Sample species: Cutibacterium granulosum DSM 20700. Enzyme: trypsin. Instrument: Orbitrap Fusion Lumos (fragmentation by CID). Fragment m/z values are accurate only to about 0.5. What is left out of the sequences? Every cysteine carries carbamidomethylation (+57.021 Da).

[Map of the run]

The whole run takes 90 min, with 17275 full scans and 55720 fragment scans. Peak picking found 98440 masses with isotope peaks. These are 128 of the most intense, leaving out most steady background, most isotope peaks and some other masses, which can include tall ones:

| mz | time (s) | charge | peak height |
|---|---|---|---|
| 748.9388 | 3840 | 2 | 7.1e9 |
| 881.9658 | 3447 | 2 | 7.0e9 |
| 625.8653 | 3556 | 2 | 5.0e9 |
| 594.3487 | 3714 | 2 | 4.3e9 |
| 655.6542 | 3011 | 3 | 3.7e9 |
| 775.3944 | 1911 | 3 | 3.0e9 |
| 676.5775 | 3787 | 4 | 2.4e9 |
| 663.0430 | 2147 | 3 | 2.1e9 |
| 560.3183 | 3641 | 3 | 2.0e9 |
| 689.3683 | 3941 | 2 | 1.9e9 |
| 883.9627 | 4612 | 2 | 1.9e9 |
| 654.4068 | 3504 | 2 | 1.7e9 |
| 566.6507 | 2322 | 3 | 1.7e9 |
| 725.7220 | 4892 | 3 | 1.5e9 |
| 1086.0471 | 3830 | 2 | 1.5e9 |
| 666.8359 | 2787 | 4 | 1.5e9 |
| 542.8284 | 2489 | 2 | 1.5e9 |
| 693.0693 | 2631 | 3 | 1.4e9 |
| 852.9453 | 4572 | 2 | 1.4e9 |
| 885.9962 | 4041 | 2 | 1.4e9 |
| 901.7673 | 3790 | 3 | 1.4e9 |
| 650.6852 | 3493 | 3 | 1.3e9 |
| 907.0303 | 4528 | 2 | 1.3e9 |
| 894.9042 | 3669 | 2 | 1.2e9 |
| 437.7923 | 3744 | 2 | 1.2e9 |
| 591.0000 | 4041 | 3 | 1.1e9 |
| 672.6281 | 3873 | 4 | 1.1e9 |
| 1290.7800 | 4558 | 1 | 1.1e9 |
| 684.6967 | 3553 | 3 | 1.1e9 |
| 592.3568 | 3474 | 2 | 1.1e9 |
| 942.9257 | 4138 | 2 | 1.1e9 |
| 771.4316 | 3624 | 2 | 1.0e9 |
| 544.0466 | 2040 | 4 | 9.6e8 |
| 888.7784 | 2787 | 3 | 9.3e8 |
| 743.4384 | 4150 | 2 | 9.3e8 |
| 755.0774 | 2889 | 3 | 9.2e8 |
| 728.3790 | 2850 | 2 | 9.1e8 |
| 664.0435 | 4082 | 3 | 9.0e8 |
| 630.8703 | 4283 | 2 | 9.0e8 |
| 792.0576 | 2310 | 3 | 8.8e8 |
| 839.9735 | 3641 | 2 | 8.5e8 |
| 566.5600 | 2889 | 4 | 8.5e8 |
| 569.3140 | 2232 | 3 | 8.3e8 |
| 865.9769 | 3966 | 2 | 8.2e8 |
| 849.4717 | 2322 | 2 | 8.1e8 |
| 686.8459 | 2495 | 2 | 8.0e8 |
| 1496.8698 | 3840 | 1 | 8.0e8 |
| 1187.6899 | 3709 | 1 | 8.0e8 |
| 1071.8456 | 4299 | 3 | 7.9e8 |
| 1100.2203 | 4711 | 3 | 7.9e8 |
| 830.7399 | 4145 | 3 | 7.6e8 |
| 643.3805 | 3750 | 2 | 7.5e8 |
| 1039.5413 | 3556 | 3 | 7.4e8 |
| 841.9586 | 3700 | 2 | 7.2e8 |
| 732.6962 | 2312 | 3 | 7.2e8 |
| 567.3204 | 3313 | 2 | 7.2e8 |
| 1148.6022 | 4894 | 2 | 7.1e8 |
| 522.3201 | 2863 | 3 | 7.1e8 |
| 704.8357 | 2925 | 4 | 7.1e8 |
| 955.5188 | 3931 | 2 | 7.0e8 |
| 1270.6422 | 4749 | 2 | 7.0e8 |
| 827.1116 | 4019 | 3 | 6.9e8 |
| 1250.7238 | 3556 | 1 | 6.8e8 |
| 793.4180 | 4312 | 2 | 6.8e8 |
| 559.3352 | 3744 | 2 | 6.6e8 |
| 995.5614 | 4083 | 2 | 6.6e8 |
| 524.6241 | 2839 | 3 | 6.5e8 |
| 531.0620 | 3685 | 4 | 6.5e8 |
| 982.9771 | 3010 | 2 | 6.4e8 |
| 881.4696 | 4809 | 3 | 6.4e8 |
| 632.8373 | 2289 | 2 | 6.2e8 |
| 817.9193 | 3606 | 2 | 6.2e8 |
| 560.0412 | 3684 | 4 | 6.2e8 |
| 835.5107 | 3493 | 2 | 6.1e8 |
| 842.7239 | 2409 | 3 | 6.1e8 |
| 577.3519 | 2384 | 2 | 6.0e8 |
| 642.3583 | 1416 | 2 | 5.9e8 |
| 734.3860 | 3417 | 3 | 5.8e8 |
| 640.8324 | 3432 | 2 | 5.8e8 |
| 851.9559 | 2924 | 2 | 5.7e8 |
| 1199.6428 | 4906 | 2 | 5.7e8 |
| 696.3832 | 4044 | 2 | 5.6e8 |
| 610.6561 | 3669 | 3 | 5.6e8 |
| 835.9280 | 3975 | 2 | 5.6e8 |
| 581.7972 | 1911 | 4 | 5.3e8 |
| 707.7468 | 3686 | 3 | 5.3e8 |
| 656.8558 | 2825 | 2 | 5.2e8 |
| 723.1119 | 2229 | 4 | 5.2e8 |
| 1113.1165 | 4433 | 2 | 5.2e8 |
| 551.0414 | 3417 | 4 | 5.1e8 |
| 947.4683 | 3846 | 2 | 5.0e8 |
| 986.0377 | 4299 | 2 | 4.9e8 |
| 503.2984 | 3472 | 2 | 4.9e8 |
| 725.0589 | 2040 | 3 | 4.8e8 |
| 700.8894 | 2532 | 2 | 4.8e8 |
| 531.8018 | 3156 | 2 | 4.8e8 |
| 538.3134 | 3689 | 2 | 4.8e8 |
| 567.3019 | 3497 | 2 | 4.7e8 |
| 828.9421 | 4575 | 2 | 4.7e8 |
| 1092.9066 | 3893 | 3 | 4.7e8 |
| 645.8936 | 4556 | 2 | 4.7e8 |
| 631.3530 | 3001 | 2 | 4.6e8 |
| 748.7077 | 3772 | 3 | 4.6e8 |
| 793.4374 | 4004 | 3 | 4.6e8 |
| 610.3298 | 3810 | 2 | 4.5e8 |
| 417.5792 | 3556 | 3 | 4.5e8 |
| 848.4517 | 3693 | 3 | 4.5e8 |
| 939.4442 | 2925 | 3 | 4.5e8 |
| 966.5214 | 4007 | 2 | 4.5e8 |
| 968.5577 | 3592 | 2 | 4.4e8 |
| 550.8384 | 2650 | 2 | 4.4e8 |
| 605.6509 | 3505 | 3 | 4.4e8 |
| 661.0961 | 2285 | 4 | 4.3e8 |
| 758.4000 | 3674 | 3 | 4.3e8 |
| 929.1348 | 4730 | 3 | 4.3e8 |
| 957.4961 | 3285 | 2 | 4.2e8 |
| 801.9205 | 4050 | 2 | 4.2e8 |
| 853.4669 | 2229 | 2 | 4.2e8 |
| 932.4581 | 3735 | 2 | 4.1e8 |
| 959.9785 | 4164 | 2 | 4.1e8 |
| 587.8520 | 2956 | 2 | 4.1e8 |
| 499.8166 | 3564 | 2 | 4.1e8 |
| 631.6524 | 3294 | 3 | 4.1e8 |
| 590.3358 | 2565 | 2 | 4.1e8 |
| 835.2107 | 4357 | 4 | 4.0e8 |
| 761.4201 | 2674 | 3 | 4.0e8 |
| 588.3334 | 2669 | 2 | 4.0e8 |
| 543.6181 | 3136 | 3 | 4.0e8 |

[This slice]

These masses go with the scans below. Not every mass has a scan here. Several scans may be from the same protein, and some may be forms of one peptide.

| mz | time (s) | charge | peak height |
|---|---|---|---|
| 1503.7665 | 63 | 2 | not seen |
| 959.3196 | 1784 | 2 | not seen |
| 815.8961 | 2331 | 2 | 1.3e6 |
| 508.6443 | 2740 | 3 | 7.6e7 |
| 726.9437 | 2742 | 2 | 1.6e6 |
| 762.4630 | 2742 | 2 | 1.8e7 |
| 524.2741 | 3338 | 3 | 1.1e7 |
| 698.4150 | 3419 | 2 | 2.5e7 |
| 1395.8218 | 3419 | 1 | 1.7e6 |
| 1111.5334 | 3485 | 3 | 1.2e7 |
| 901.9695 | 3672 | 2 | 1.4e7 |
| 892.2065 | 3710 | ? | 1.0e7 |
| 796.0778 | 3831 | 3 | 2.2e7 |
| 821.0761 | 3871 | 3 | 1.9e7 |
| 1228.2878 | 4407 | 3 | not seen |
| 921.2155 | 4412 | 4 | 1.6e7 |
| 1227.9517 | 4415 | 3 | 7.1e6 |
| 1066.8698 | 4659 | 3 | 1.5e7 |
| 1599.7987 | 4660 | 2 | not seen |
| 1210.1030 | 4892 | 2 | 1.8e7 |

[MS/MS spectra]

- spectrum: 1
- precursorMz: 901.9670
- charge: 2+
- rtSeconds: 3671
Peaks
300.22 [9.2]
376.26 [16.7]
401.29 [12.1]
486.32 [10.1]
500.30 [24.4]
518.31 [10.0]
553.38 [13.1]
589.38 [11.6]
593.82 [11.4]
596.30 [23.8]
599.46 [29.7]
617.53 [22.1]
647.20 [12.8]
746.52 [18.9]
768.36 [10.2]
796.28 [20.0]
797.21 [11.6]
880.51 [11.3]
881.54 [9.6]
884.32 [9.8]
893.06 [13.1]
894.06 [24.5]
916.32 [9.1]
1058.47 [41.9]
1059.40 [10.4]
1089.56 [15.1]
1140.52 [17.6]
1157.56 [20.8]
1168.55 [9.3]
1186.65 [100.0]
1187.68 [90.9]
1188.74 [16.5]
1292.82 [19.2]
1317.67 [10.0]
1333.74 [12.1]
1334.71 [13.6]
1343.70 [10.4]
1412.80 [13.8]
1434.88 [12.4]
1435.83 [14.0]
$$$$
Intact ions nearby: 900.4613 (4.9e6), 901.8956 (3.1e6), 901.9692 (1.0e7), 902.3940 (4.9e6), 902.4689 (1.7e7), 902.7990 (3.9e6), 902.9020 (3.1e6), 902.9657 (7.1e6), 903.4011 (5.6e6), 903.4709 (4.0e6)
Annotation: {"a6": 589.38, "y11(2+)": 593.82, "b6-H2O": 599.46, "b6": 617.53, "parent-H2O(2+)": 893.06, "y10": 1089.56, "y11-H2O": 1168.55, "y11": 1186.65, "y11 iso1": 1187.68, "y12": 1333.74, "b13": 1343.70, "y13": 1434.88}
Peptide matches: {"IGVVTFPGTLDDQDAVR": "good"}

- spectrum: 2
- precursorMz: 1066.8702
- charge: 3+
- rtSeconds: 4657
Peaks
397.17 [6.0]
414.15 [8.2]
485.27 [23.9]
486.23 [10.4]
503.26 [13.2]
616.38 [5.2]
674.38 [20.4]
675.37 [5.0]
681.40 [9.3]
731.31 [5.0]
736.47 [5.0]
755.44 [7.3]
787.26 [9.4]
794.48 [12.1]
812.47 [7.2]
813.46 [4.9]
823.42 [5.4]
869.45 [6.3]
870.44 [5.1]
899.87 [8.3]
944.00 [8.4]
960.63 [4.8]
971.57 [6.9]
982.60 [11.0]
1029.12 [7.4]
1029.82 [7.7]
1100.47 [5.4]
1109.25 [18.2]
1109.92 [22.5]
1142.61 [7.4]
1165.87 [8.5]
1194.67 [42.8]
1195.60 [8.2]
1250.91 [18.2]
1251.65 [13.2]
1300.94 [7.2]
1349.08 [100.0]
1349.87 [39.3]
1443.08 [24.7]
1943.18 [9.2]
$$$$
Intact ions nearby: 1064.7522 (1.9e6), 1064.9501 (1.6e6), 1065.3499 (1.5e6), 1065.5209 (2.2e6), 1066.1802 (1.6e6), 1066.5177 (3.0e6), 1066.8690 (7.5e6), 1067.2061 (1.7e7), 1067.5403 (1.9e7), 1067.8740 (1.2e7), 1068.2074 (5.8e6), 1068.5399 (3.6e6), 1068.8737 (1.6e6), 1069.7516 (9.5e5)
Annotation: {"b6-H2O": 485.27, "b6-H2O iso1": 486.23, "b6": 503.26, "y6": 674.38, "y6 iso1": 675.37, "b8-H2O": 681.40, "b15(2+)": 731.31, "b9-H2O": 794.48, "b9": 812.47, "y24(3+)": 899.87, "y17(2+)": 971.57, "b11": 982.60, "y18(2+)": 1029.12, "y19(2+)": 1109.25, "b12": 1142.61, "y20(2+)": 1165.87, "y22(2+)": 1250.91, "y24(2+)": 1349.08, "y26(2+)": 1443.08}
Peptide matches: {"AATAGMPVLGICN[+0.9840]GFQVLCEAHLLPGTLMR": "good"}

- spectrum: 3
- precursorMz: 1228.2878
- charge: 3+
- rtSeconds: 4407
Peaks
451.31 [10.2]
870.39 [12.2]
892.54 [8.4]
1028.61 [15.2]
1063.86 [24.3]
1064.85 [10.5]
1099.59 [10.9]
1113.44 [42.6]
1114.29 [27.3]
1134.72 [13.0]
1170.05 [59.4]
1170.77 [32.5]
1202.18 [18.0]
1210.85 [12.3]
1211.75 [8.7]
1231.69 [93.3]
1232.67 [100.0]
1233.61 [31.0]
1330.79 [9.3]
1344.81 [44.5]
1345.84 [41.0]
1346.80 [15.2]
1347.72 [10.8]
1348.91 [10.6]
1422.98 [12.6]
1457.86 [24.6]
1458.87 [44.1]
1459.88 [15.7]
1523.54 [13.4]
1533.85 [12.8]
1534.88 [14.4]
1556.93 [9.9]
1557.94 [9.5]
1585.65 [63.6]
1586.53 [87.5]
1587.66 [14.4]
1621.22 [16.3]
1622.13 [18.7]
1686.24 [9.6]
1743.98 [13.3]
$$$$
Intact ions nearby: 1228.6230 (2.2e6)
Annotation: -
Peptide matches: none found

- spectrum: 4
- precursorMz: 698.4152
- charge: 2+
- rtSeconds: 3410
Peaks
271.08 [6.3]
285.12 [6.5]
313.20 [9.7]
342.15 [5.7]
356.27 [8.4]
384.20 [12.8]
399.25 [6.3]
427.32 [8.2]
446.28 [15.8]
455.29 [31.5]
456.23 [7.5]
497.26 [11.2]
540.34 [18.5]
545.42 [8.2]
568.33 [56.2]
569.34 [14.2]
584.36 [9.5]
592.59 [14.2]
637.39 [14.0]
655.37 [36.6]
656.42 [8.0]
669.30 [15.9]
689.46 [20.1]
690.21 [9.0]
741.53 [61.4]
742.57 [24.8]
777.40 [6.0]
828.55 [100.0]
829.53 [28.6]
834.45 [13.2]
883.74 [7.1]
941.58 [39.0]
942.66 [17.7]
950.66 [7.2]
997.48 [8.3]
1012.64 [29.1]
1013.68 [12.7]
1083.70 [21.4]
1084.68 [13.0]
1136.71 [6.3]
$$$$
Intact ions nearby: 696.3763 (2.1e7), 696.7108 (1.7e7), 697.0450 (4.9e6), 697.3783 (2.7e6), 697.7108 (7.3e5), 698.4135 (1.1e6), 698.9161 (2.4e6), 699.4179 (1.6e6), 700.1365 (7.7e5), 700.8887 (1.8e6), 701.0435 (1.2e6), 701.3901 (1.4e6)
Annotation: {"a4": 285.12, "b4": 313.20, "a5": 356.27, "b5": 384.20, "a6": 427.32, "y4": 446.28, "b6": 455.29, "b6 iso1": 456.23, "a7": 540.34, "y5": 545.42, "b7": 568.33, "b7 iso1": 569.34, "b8-H2O": 637.39, "b8": 655.37, "b8 iso1": 656.42, "parent-H2O(2+)": 689.46, "y7": 741.53, "y7 iso1": 742.57, "y8": 828.55, "y8 iso1": 829.53, "y9": 941.58, "y9 iso1": 942.66, "b11": 950.66, "y10": 1012.64, "y10 iso1": 1013.68, "y11": 1083.70, "y11 iso1": 1084.68, "b13": 1136.71}
Peptide matches: {"AGAIAALSPVVGEIK": "firm"}

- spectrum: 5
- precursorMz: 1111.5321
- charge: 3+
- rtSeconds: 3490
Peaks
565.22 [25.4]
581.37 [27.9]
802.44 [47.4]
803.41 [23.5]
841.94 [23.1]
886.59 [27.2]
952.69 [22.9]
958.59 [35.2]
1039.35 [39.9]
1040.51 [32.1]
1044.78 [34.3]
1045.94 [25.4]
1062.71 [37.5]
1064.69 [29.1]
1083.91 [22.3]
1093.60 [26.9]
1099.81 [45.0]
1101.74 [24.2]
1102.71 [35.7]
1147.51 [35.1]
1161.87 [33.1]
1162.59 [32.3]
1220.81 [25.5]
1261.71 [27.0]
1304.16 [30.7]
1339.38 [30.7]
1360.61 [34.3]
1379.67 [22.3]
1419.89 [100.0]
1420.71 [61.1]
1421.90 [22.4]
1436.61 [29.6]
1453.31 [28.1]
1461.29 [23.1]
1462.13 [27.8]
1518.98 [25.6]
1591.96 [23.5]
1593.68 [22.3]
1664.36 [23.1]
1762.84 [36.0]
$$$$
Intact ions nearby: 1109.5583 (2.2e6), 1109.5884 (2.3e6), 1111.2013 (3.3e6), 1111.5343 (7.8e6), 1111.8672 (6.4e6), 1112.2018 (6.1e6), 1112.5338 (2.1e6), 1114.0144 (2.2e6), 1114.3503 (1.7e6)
Annotation: -
Peptide matches: unassigned

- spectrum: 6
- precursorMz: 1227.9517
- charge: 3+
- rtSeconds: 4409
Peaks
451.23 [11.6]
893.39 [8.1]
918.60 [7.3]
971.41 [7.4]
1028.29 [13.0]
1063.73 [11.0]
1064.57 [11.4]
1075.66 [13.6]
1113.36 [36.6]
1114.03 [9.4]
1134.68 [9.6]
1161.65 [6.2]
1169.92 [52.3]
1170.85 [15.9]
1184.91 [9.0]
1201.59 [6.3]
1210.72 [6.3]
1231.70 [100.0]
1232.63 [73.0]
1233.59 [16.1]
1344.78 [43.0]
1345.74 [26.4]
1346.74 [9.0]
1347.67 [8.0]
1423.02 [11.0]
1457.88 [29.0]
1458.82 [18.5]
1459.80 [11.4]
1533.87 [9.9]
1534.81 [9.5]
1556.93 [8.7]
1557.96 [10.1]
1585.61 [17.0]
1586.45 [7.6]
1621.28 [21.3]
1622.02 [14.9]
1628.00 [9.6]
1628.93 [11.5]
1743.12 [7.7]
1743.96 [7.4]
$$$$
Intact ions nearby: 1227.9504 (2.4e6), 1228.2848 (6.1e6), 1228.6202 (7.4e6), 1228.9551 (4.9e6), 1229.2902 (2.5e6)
Annotation: {"b20(2+)": 1028.29, "b21(2+)": 1063.73, "b22(2+)": 1113.36, "y10": 1134.68, "b11": 1161.65, "b23(2+)": 1169.92, "y11": 1231.70, "y11 iso1": 1232.63, "y12": 1344.78, "y12 iso1": 1345.74, "y26(2+)": 1423.02, "y13": 1457.88, "y13 iso1": 1458.82, "b15": 1533.87, "b15 iso1": 1534.81, "y14": 1556.93, "y14 iso1": 1557.96, "y30(2+)": 1621.28, "y15": 1628.00, "b16-H2O": 1628.93, "y16": 1743.12, "y16 iso1": 1743.96}
Peptide matches: {"IAGAEPVSLWHADADLHGVDAVILPGGFSYGDYLR": "good"}

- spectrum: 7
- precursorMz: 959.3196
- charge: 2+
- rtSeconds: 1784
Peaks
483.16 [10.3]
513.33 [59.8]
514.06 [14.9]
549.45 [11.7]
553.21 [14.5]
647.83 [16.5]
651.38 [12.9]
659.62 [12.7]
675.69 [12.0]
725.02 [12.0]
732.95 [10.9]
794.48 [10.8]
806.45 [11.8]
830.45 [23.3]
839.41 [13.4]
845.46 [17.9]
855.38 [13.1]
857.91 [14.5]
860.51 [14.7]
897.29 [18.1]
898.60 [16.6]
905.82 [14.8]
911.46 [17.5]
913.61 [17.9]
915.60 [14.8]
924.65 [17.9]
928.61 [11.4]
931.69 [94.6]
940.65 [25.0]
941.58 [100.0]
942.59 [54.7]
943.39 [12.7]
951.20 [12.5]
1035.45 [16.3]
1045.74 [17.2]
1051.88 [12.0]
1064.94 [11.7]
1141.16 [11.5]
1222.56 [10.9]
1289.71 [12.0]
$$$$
Annotation: -
Peptide matches: no peptide assigned

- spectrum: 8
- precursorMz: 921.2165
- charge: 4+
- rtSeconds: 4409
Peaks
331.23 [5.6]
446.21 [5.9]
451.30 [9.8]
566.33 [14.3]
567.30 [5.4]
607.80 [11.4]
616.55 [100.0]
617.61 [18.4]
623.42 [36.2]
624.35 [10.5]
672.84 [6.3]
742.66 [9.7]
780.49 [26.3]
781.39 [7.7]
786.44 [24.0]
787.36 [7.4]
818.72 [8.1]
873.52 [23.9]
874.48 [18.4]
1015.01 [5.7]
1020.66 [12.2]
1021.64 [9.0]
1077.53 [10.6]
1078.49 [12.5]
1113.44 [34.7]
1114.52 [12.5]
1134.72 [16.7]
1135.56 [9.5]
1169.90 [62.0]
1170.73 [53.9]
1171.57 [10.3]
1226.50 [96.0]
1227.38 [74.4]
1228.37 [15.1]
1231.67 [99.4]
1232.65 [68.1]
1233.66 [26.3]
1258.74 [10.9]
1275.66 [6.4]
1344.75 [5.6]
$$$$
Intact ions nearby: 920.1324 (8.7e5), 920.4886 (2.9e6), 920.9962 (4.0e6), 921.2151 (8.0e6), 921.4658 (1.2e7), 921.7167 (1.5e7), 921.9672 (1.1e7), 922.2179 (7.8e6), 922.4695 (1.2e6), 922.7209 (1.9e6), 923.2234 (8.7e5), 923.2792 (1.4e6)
Same neutral mass as scan 6, in a different charge state and at about the same time. The peaks in common include that scan's b22(2+), b23(2+), y10, y11 and y12.
Annotation: {"y3": 451.30, "y4": 566.33, "y4 iso1": 567.30, "y11(2+)": 616.55, "y5": 623.42, "y5 iso1": 624.35, "y12(2+)": 672.84, "b22(3+)": 742.66, "b23(3+)": 780.49, "y6": 786.44, "y6 iso1": 787.36, "y7": 873.52, "y8": 1020.66, "y8 iso1": 1021.64, "y9": 1077.53, "b22(2+)": 1113.44, "y10": 1134.72, "y10 iso1": 1135.56, "b23(2+)": 1169.90, "b24(2+)": 1226.50, "y11": 1231.67, "y12": 1344.75}
Peptide matches: {"IAGAEPVSLWHADADLHGVDAVILPGGFSYGDYLR": "good"}

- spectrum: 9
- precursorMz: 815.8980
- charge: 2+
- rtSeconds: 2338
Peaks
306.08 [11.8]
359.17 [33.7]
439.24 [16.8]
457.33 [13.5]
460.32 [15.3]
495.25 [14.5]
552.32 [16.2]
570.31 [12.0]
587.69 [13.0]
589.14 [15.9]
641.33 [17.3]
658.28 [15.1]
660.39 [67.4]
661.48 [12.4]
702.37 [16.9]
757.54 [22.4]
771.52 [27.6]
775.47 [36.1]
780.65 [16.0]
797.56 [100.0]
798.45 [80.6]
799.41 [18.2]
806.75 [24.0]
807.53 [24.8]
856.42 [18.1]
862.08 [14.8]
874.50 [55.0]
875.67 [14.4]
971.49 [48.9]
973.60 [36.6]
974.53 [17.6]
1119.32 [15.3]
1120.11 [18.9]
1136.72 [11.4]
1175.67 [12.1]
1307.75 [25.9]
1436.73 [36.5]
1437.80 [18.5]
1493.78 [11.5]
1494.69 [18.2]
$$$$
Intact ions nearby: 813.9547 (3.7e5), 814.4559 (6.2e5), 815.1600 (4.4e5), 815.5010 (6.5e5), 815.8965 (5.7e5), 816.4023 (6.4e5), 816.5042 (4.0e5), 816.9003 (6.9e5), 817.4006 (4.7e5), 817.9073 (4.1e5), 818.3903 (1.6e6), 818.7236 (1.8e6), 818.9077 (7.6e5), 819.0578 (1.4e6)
Annotation: {"b3-H2O": 306.08, "y3": 359.17, "y4": 460.32, "b5": 495.25, "b6-NH3": 641.33, "b6": 658.28, "y6": 660.39, "y6 iso1": 661.48, "y7": 775.47, "parent-H2O(2+)": 806.75, "b8": 856.42, "y8": 874.50, "y8 iso1": 875.67, "b9": 971.49, "y9": 973.60, "y9 iso1": 974.53, "y10": 1136.72, "y12": 1307.75, "y13": 1436.73, "y13 iso1": 1437.80, "y14": 1493.78}
Peptide matches: {"HGEGNYVVDAETLAR": "firm"}

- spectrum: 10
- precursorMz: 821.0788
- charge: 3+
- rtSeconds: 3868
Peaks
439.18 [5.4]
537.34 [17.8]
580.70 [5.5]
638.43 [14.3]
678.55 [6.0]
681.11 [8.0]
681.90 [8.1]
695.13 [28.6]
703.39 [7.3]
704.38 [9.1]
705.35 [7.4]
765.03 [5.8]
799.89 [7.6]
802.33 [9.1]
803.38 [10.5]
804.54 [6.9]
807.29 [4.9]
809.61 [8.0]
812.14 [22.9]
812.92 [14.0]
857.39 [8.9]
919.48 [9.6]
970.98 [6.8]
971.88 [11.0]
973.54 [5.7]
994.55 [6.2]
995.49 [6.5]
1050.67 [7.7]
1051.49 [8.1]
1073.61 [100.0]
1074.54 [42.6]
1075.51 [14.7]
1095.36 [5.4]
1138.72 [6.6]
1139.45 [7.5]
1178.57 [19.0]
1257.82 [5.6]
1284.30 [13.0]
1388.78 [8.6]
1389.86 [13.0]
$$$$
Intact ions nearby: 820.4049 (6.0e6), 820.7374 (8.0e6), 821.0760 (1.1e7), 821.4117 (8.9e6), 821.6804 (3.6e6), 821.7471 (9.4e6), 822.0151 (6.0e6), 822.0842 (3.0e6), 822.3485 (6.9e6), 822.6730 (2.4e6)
Annotation: {"y10(2+)": 537.34, "b12(2+) or b6-H2O": 638.43, "b13(2+)": 695.13, "y6": 703.39, "y8": 919.48, "b10": 1050.67, "b21(2+)": 1051.49, "y10": 1073.61, "y10 iso1": 1074.54, "y21(2+)": 1139.45, "b11": 1178.57, "b12-H2O": 1257.82, "b13": 1388.78}
Peptide matches: {"IAGIDWHGTVQPIPGSEDGLGWR": "good"}

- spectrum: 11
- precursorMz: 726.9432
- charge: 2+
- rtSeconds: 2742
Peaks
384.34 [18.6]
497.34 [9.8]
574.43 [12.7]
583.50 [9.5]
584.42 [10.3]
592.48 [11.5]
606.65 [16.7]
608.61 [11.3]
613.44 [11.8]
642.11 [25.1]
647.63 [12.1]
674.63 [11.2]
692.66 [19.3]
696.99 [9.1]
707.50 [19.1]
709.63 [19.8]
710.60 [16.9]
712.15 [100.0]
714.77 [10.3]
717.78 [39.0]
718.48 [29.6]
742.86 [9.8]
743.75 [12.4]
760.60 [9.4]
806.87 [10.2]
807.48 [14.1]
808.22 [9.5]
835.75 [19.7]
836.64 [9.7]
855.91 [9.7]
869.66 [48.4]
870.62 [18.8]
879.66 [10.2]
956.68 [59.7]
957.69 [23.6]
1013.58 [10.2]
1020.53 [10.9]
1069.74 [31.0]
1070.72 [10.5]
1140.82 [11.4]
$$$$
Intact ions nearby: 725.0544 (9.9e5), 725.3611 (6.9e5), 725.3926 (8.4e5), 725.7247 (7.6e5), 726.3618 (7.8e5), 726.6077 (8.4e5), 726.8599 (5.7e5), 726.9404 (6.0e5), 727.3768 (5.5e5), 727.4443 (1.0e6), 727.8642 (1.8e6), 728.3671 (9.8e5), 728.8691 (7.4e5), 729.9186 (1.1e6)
Annotation: {"b5": 384.34, "b6": 497.34, "y5": 574.43, "b7": 584.42, "y12(2+)": 606.65, "parent-H2O(2+)": 717.78, "y8": 869.66, "y8 iso1": 870.62, "b10": 879.66, "y9": 956.68, "y9 iso1": 957.69, "y10": 1069.74, "y10 iso1": 1070.72, "y11": 1140.82}
Peptide matches: {"GAIAALSPVVGEIKK": "good"}

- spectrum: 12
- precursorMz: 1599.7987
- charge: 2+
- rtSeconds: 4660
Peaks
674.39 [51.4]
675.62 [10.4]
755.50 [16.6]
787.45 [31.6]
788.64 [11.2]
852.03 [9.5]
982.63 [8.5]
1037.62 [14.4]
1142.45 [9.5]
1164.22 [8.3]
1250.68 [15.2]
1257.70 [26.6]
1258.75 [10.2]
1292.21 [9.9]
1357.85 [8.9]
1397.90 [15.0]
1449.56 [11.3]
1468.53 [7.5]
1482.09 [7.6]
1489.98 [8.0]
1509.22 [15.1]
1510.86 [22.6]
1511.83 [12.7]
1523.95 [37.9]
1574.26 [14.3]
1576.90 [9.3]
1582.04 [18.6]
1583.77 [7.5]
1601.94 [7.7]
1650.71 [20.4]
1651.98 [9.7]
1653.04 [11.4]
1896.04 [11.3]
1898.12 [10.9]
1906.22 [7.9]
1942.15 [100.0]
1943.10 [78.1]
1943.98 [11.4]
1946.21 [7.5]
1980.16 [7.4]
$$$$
Same neutral mass as scan 2, in a different charge state and at about the same time. Recurring here: scan 2's b11, y6 and y22(2+).
Annotation: {"y6": 674.39, "y7": 787.45, "y7 iso1": 788.64, "b11": 982.63, "y9": 1037.62, "y22(2+)": 1250.68, "b13": 1257.70, "b13 iso1": 1258.75, "y12": 1397.90, "y13": 1510.86, "y13 iso1": 1511.83, "y17": 1942.15, "y17 iso1": 1943.10}
Peptide matches: {"AATAGMPVLGICN[+0.9840]GFQVLCEAHLLPGTLMR": "good"}

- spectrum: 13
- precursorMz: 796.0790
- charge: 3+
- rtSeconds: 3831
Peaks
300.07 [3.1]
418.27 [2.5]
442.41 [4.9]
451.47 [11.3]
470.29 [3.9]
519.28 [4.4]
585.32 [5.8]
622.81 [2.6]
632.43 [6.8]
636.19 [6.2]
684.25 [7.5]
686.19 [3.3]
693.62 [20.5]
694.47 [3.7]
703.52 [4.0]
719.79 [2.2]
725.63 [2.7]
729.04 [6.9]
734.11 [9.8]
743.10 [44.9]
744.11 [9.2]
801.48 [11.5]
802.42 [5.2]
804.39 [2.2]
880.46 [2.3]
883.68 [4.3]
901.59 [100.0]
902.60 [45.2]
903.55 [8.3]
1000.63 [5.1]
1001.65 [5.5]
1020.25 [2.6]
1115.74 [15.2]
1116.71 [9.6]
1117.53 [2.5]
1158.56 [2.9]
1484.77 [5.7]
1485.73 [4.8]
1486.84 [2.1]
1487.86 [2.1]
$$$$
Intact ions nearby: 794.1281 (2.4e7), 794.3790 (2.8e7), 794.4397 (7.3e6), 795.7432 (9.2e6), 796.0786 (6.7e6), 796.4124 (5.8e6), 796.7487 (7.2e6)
Annotation: -
Peptide matches: no reliable match

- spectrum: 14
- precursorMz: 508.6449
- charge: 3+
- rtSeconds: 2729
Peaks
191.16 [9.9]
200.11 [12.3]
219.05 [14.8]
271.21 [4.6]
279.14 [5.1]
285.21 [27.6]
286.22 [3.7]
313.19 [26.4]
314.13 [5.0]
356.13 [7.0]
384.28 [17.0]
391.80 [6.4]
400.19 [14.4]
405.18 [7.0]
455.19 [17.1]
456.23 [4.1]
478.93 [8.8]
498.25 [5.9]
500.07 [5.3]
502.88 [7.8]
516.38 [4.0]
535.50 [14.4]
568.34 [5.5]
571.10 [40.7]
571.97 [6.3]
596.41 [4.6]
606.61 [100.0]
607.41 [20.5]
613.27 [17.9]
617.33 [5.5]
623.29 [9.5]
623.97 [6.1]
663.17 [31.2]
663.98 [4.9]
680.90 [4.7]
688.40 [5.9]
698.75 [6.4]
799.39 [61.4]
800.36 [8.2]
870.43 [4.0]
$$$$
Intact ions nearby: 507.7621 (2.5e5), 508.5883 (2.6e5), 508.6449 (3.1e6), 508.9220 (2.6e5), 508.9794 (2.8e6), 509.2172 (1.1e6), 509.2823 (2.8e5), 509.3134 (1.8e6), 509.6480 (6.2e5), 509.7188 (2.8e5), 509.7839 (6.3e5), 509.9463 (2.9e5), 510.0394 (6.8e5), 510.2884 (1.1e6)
Relative to scan 11, this peptide measures about 71.04 Da heavier. The two peak together, so the shorter may have broken off the longer in the ion source. Shared peaks include that scan's y12(2+). Shifted by that mass: that scan's b5 to 455.19 (b6 here), b6 to 568.34 (b7 here).
Annotation: {"b3": 200.11, "b4": 313.19, "b5": 384.28, "b6": 455.19, "b6 iso1": 456.23, "y9(2+)": 478.93, "parent-H2O(3+)": 502.88, "y10(2+)": 535.50, "b7": 568.34, "y11(2+)": 571.10, "y12(2+)": 606.61, "y13(2+)": 663.17, "y14(2+)": 698.75}
Peptide matches: {"AGAIAALSPVVGEIKK": "good"}

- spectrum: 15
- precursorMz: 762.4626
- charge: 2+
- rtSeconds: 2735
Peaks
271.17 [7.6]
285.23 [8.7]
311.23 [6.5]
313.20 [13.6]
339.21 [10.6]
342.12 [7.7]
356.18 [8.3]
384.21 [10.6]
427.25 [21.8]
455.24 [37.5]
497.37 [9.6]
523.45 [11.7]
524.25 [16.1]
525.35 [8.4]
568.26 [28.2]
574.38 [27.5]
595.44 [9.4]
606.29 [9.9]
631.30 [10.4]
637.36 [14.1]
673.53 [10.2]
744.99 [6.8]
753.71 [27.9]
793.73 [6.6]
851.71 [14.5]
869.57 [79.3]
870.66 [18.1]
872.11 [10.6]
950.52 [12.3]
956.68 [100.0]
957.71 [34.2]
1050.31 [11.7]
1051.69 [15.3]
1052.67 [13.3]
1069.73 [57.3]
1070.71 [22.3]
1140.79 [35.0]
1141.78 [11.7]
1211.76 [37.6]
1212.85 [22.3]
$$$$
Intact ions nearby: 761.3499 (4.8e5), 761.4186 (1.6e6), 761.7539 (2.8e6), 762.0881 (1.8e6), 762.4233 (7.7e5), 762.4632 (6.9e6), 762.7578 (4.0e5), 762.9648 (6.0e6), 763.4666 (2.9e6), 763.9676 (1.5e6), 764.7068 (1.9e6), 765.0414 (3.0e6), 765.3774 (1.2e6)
The same neutral mass as scan 14, at another charge and at about the same time. Recurring here: that scan's b4, b5, b6, b7 and y12(2+).
Annotation: {"a4": 285.23, "b4": 313.20, "a5": 356.18, "b5": 384.21, "a6": 427.25, "b6": 455.24, "b7": 568.26, "y5": 574.38, "y12(2+)": 606.29, "b8-H2O": 637.36, "y6": 673.53, "parent-H2O(2+)": 753.71, "y8": 869.57, "y8 iso1": 870.66, "b11": 950.52, "y9": 956.68, "y9 iso1": 957.71, "y10-H2O": 1051.69, "y10": 1069.73, "y10 iso1": 1070.71, "y11": 1140.79, "y11 iso1": 1141.78, "y12": 1211.76, "y12 iso1": 1212.85}
Peptide matches: {"AGAIAALSPVVGEIKK": "good"}

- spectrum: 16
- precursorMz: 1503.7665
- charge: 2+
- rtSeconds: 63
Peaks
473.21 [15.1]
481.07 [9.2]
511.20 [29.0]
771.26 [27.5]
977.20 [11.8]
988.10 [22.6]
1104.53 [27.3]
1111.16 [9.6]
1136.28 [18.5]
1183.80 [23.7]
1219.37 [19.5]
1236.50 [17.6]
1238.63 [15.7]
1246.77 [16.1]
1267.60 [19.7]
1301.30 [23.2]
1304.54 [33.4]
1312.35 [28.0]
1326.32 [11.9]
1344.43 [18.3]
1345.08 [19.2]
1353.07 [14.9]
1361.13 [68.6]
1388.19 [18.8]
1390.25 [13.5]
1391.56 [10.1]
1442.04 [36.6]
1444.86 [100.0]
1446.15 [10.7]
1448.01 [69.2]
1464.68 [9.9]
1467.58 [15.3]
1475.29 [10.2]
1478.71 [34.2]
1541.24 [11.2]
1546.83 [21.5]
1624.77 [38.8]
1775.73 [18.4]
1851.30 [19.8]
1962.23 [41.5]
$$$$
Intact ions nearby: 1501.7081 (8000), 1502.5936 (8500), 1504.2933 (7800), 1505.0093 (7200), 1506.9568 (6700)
Annotation: -
Peptide matches: no reliable match

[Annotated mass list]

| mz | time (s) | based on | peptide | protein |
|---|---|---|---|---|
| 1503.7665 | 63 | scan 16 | unknown | - |
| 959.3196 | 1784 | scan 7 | unknown | - |
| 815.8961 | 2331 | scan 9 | HGEGNYVVDAETLAR | purQ |
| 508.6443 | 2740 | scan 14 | AGAIAALSPVVGEIKK | purQ |
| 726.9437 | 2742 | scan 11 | GAIAALSPVVGEIKK | purQ |
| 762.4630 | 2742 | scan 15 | AGAIAALSPVVGEIKK | purQ |
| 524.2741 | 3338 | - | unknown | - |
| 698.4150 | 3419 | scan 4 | AGAIAALSPVVGEIK | purQ |
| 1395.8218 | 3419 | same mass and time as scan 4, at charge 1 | AGAIAALSPVVGEIK | purQ |
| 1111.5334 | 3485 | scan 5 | unknown | - |
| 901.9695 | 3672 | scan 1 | IGVVTFPGTLDDQDAVR | purQ |
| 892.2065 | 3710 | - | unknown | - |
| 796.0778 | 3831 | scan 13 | unknown | - |
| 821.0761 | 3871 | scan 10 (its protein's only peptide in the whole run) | IAGIDWHGTVQPIPGSEDGLGWR | Putative 23S rRNA (Uracil-5-)-methyltransferase RumA (U1F2X2) (rests on one peptide) |
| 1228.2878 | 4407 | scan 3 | unknown | - |
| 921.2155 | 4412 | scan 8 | IAGAEPVSLWHADADLHGVDAVILPGGFSYGDYLR | purQ |
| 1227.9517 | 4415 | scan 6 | IAGAEPVSLWHADADLHGVDAVILPGGFSYGDYLR | purQ |
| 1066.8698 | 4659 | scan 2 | AATAGMPVLGICN[+0.9840]GFQVLCEAHLLPGTLMR | purQ |
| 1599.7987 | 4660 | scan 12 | AATAGMPVLGICN[+0.9840]GFQVLCEAHLLPGTLMR | purQ |
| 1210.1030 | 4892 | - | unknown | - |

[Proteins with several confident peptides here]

- Scans 1, 2, 4, 6, 8, 9, 11, 12, 14 and 15: 7 peptides of Phosphoribosylformylglycinamidine synthase subunit PurQ (purQ, U1GIJ7). These scans cover residues 5-21, 25-105 and 143-157 of its 226 residues.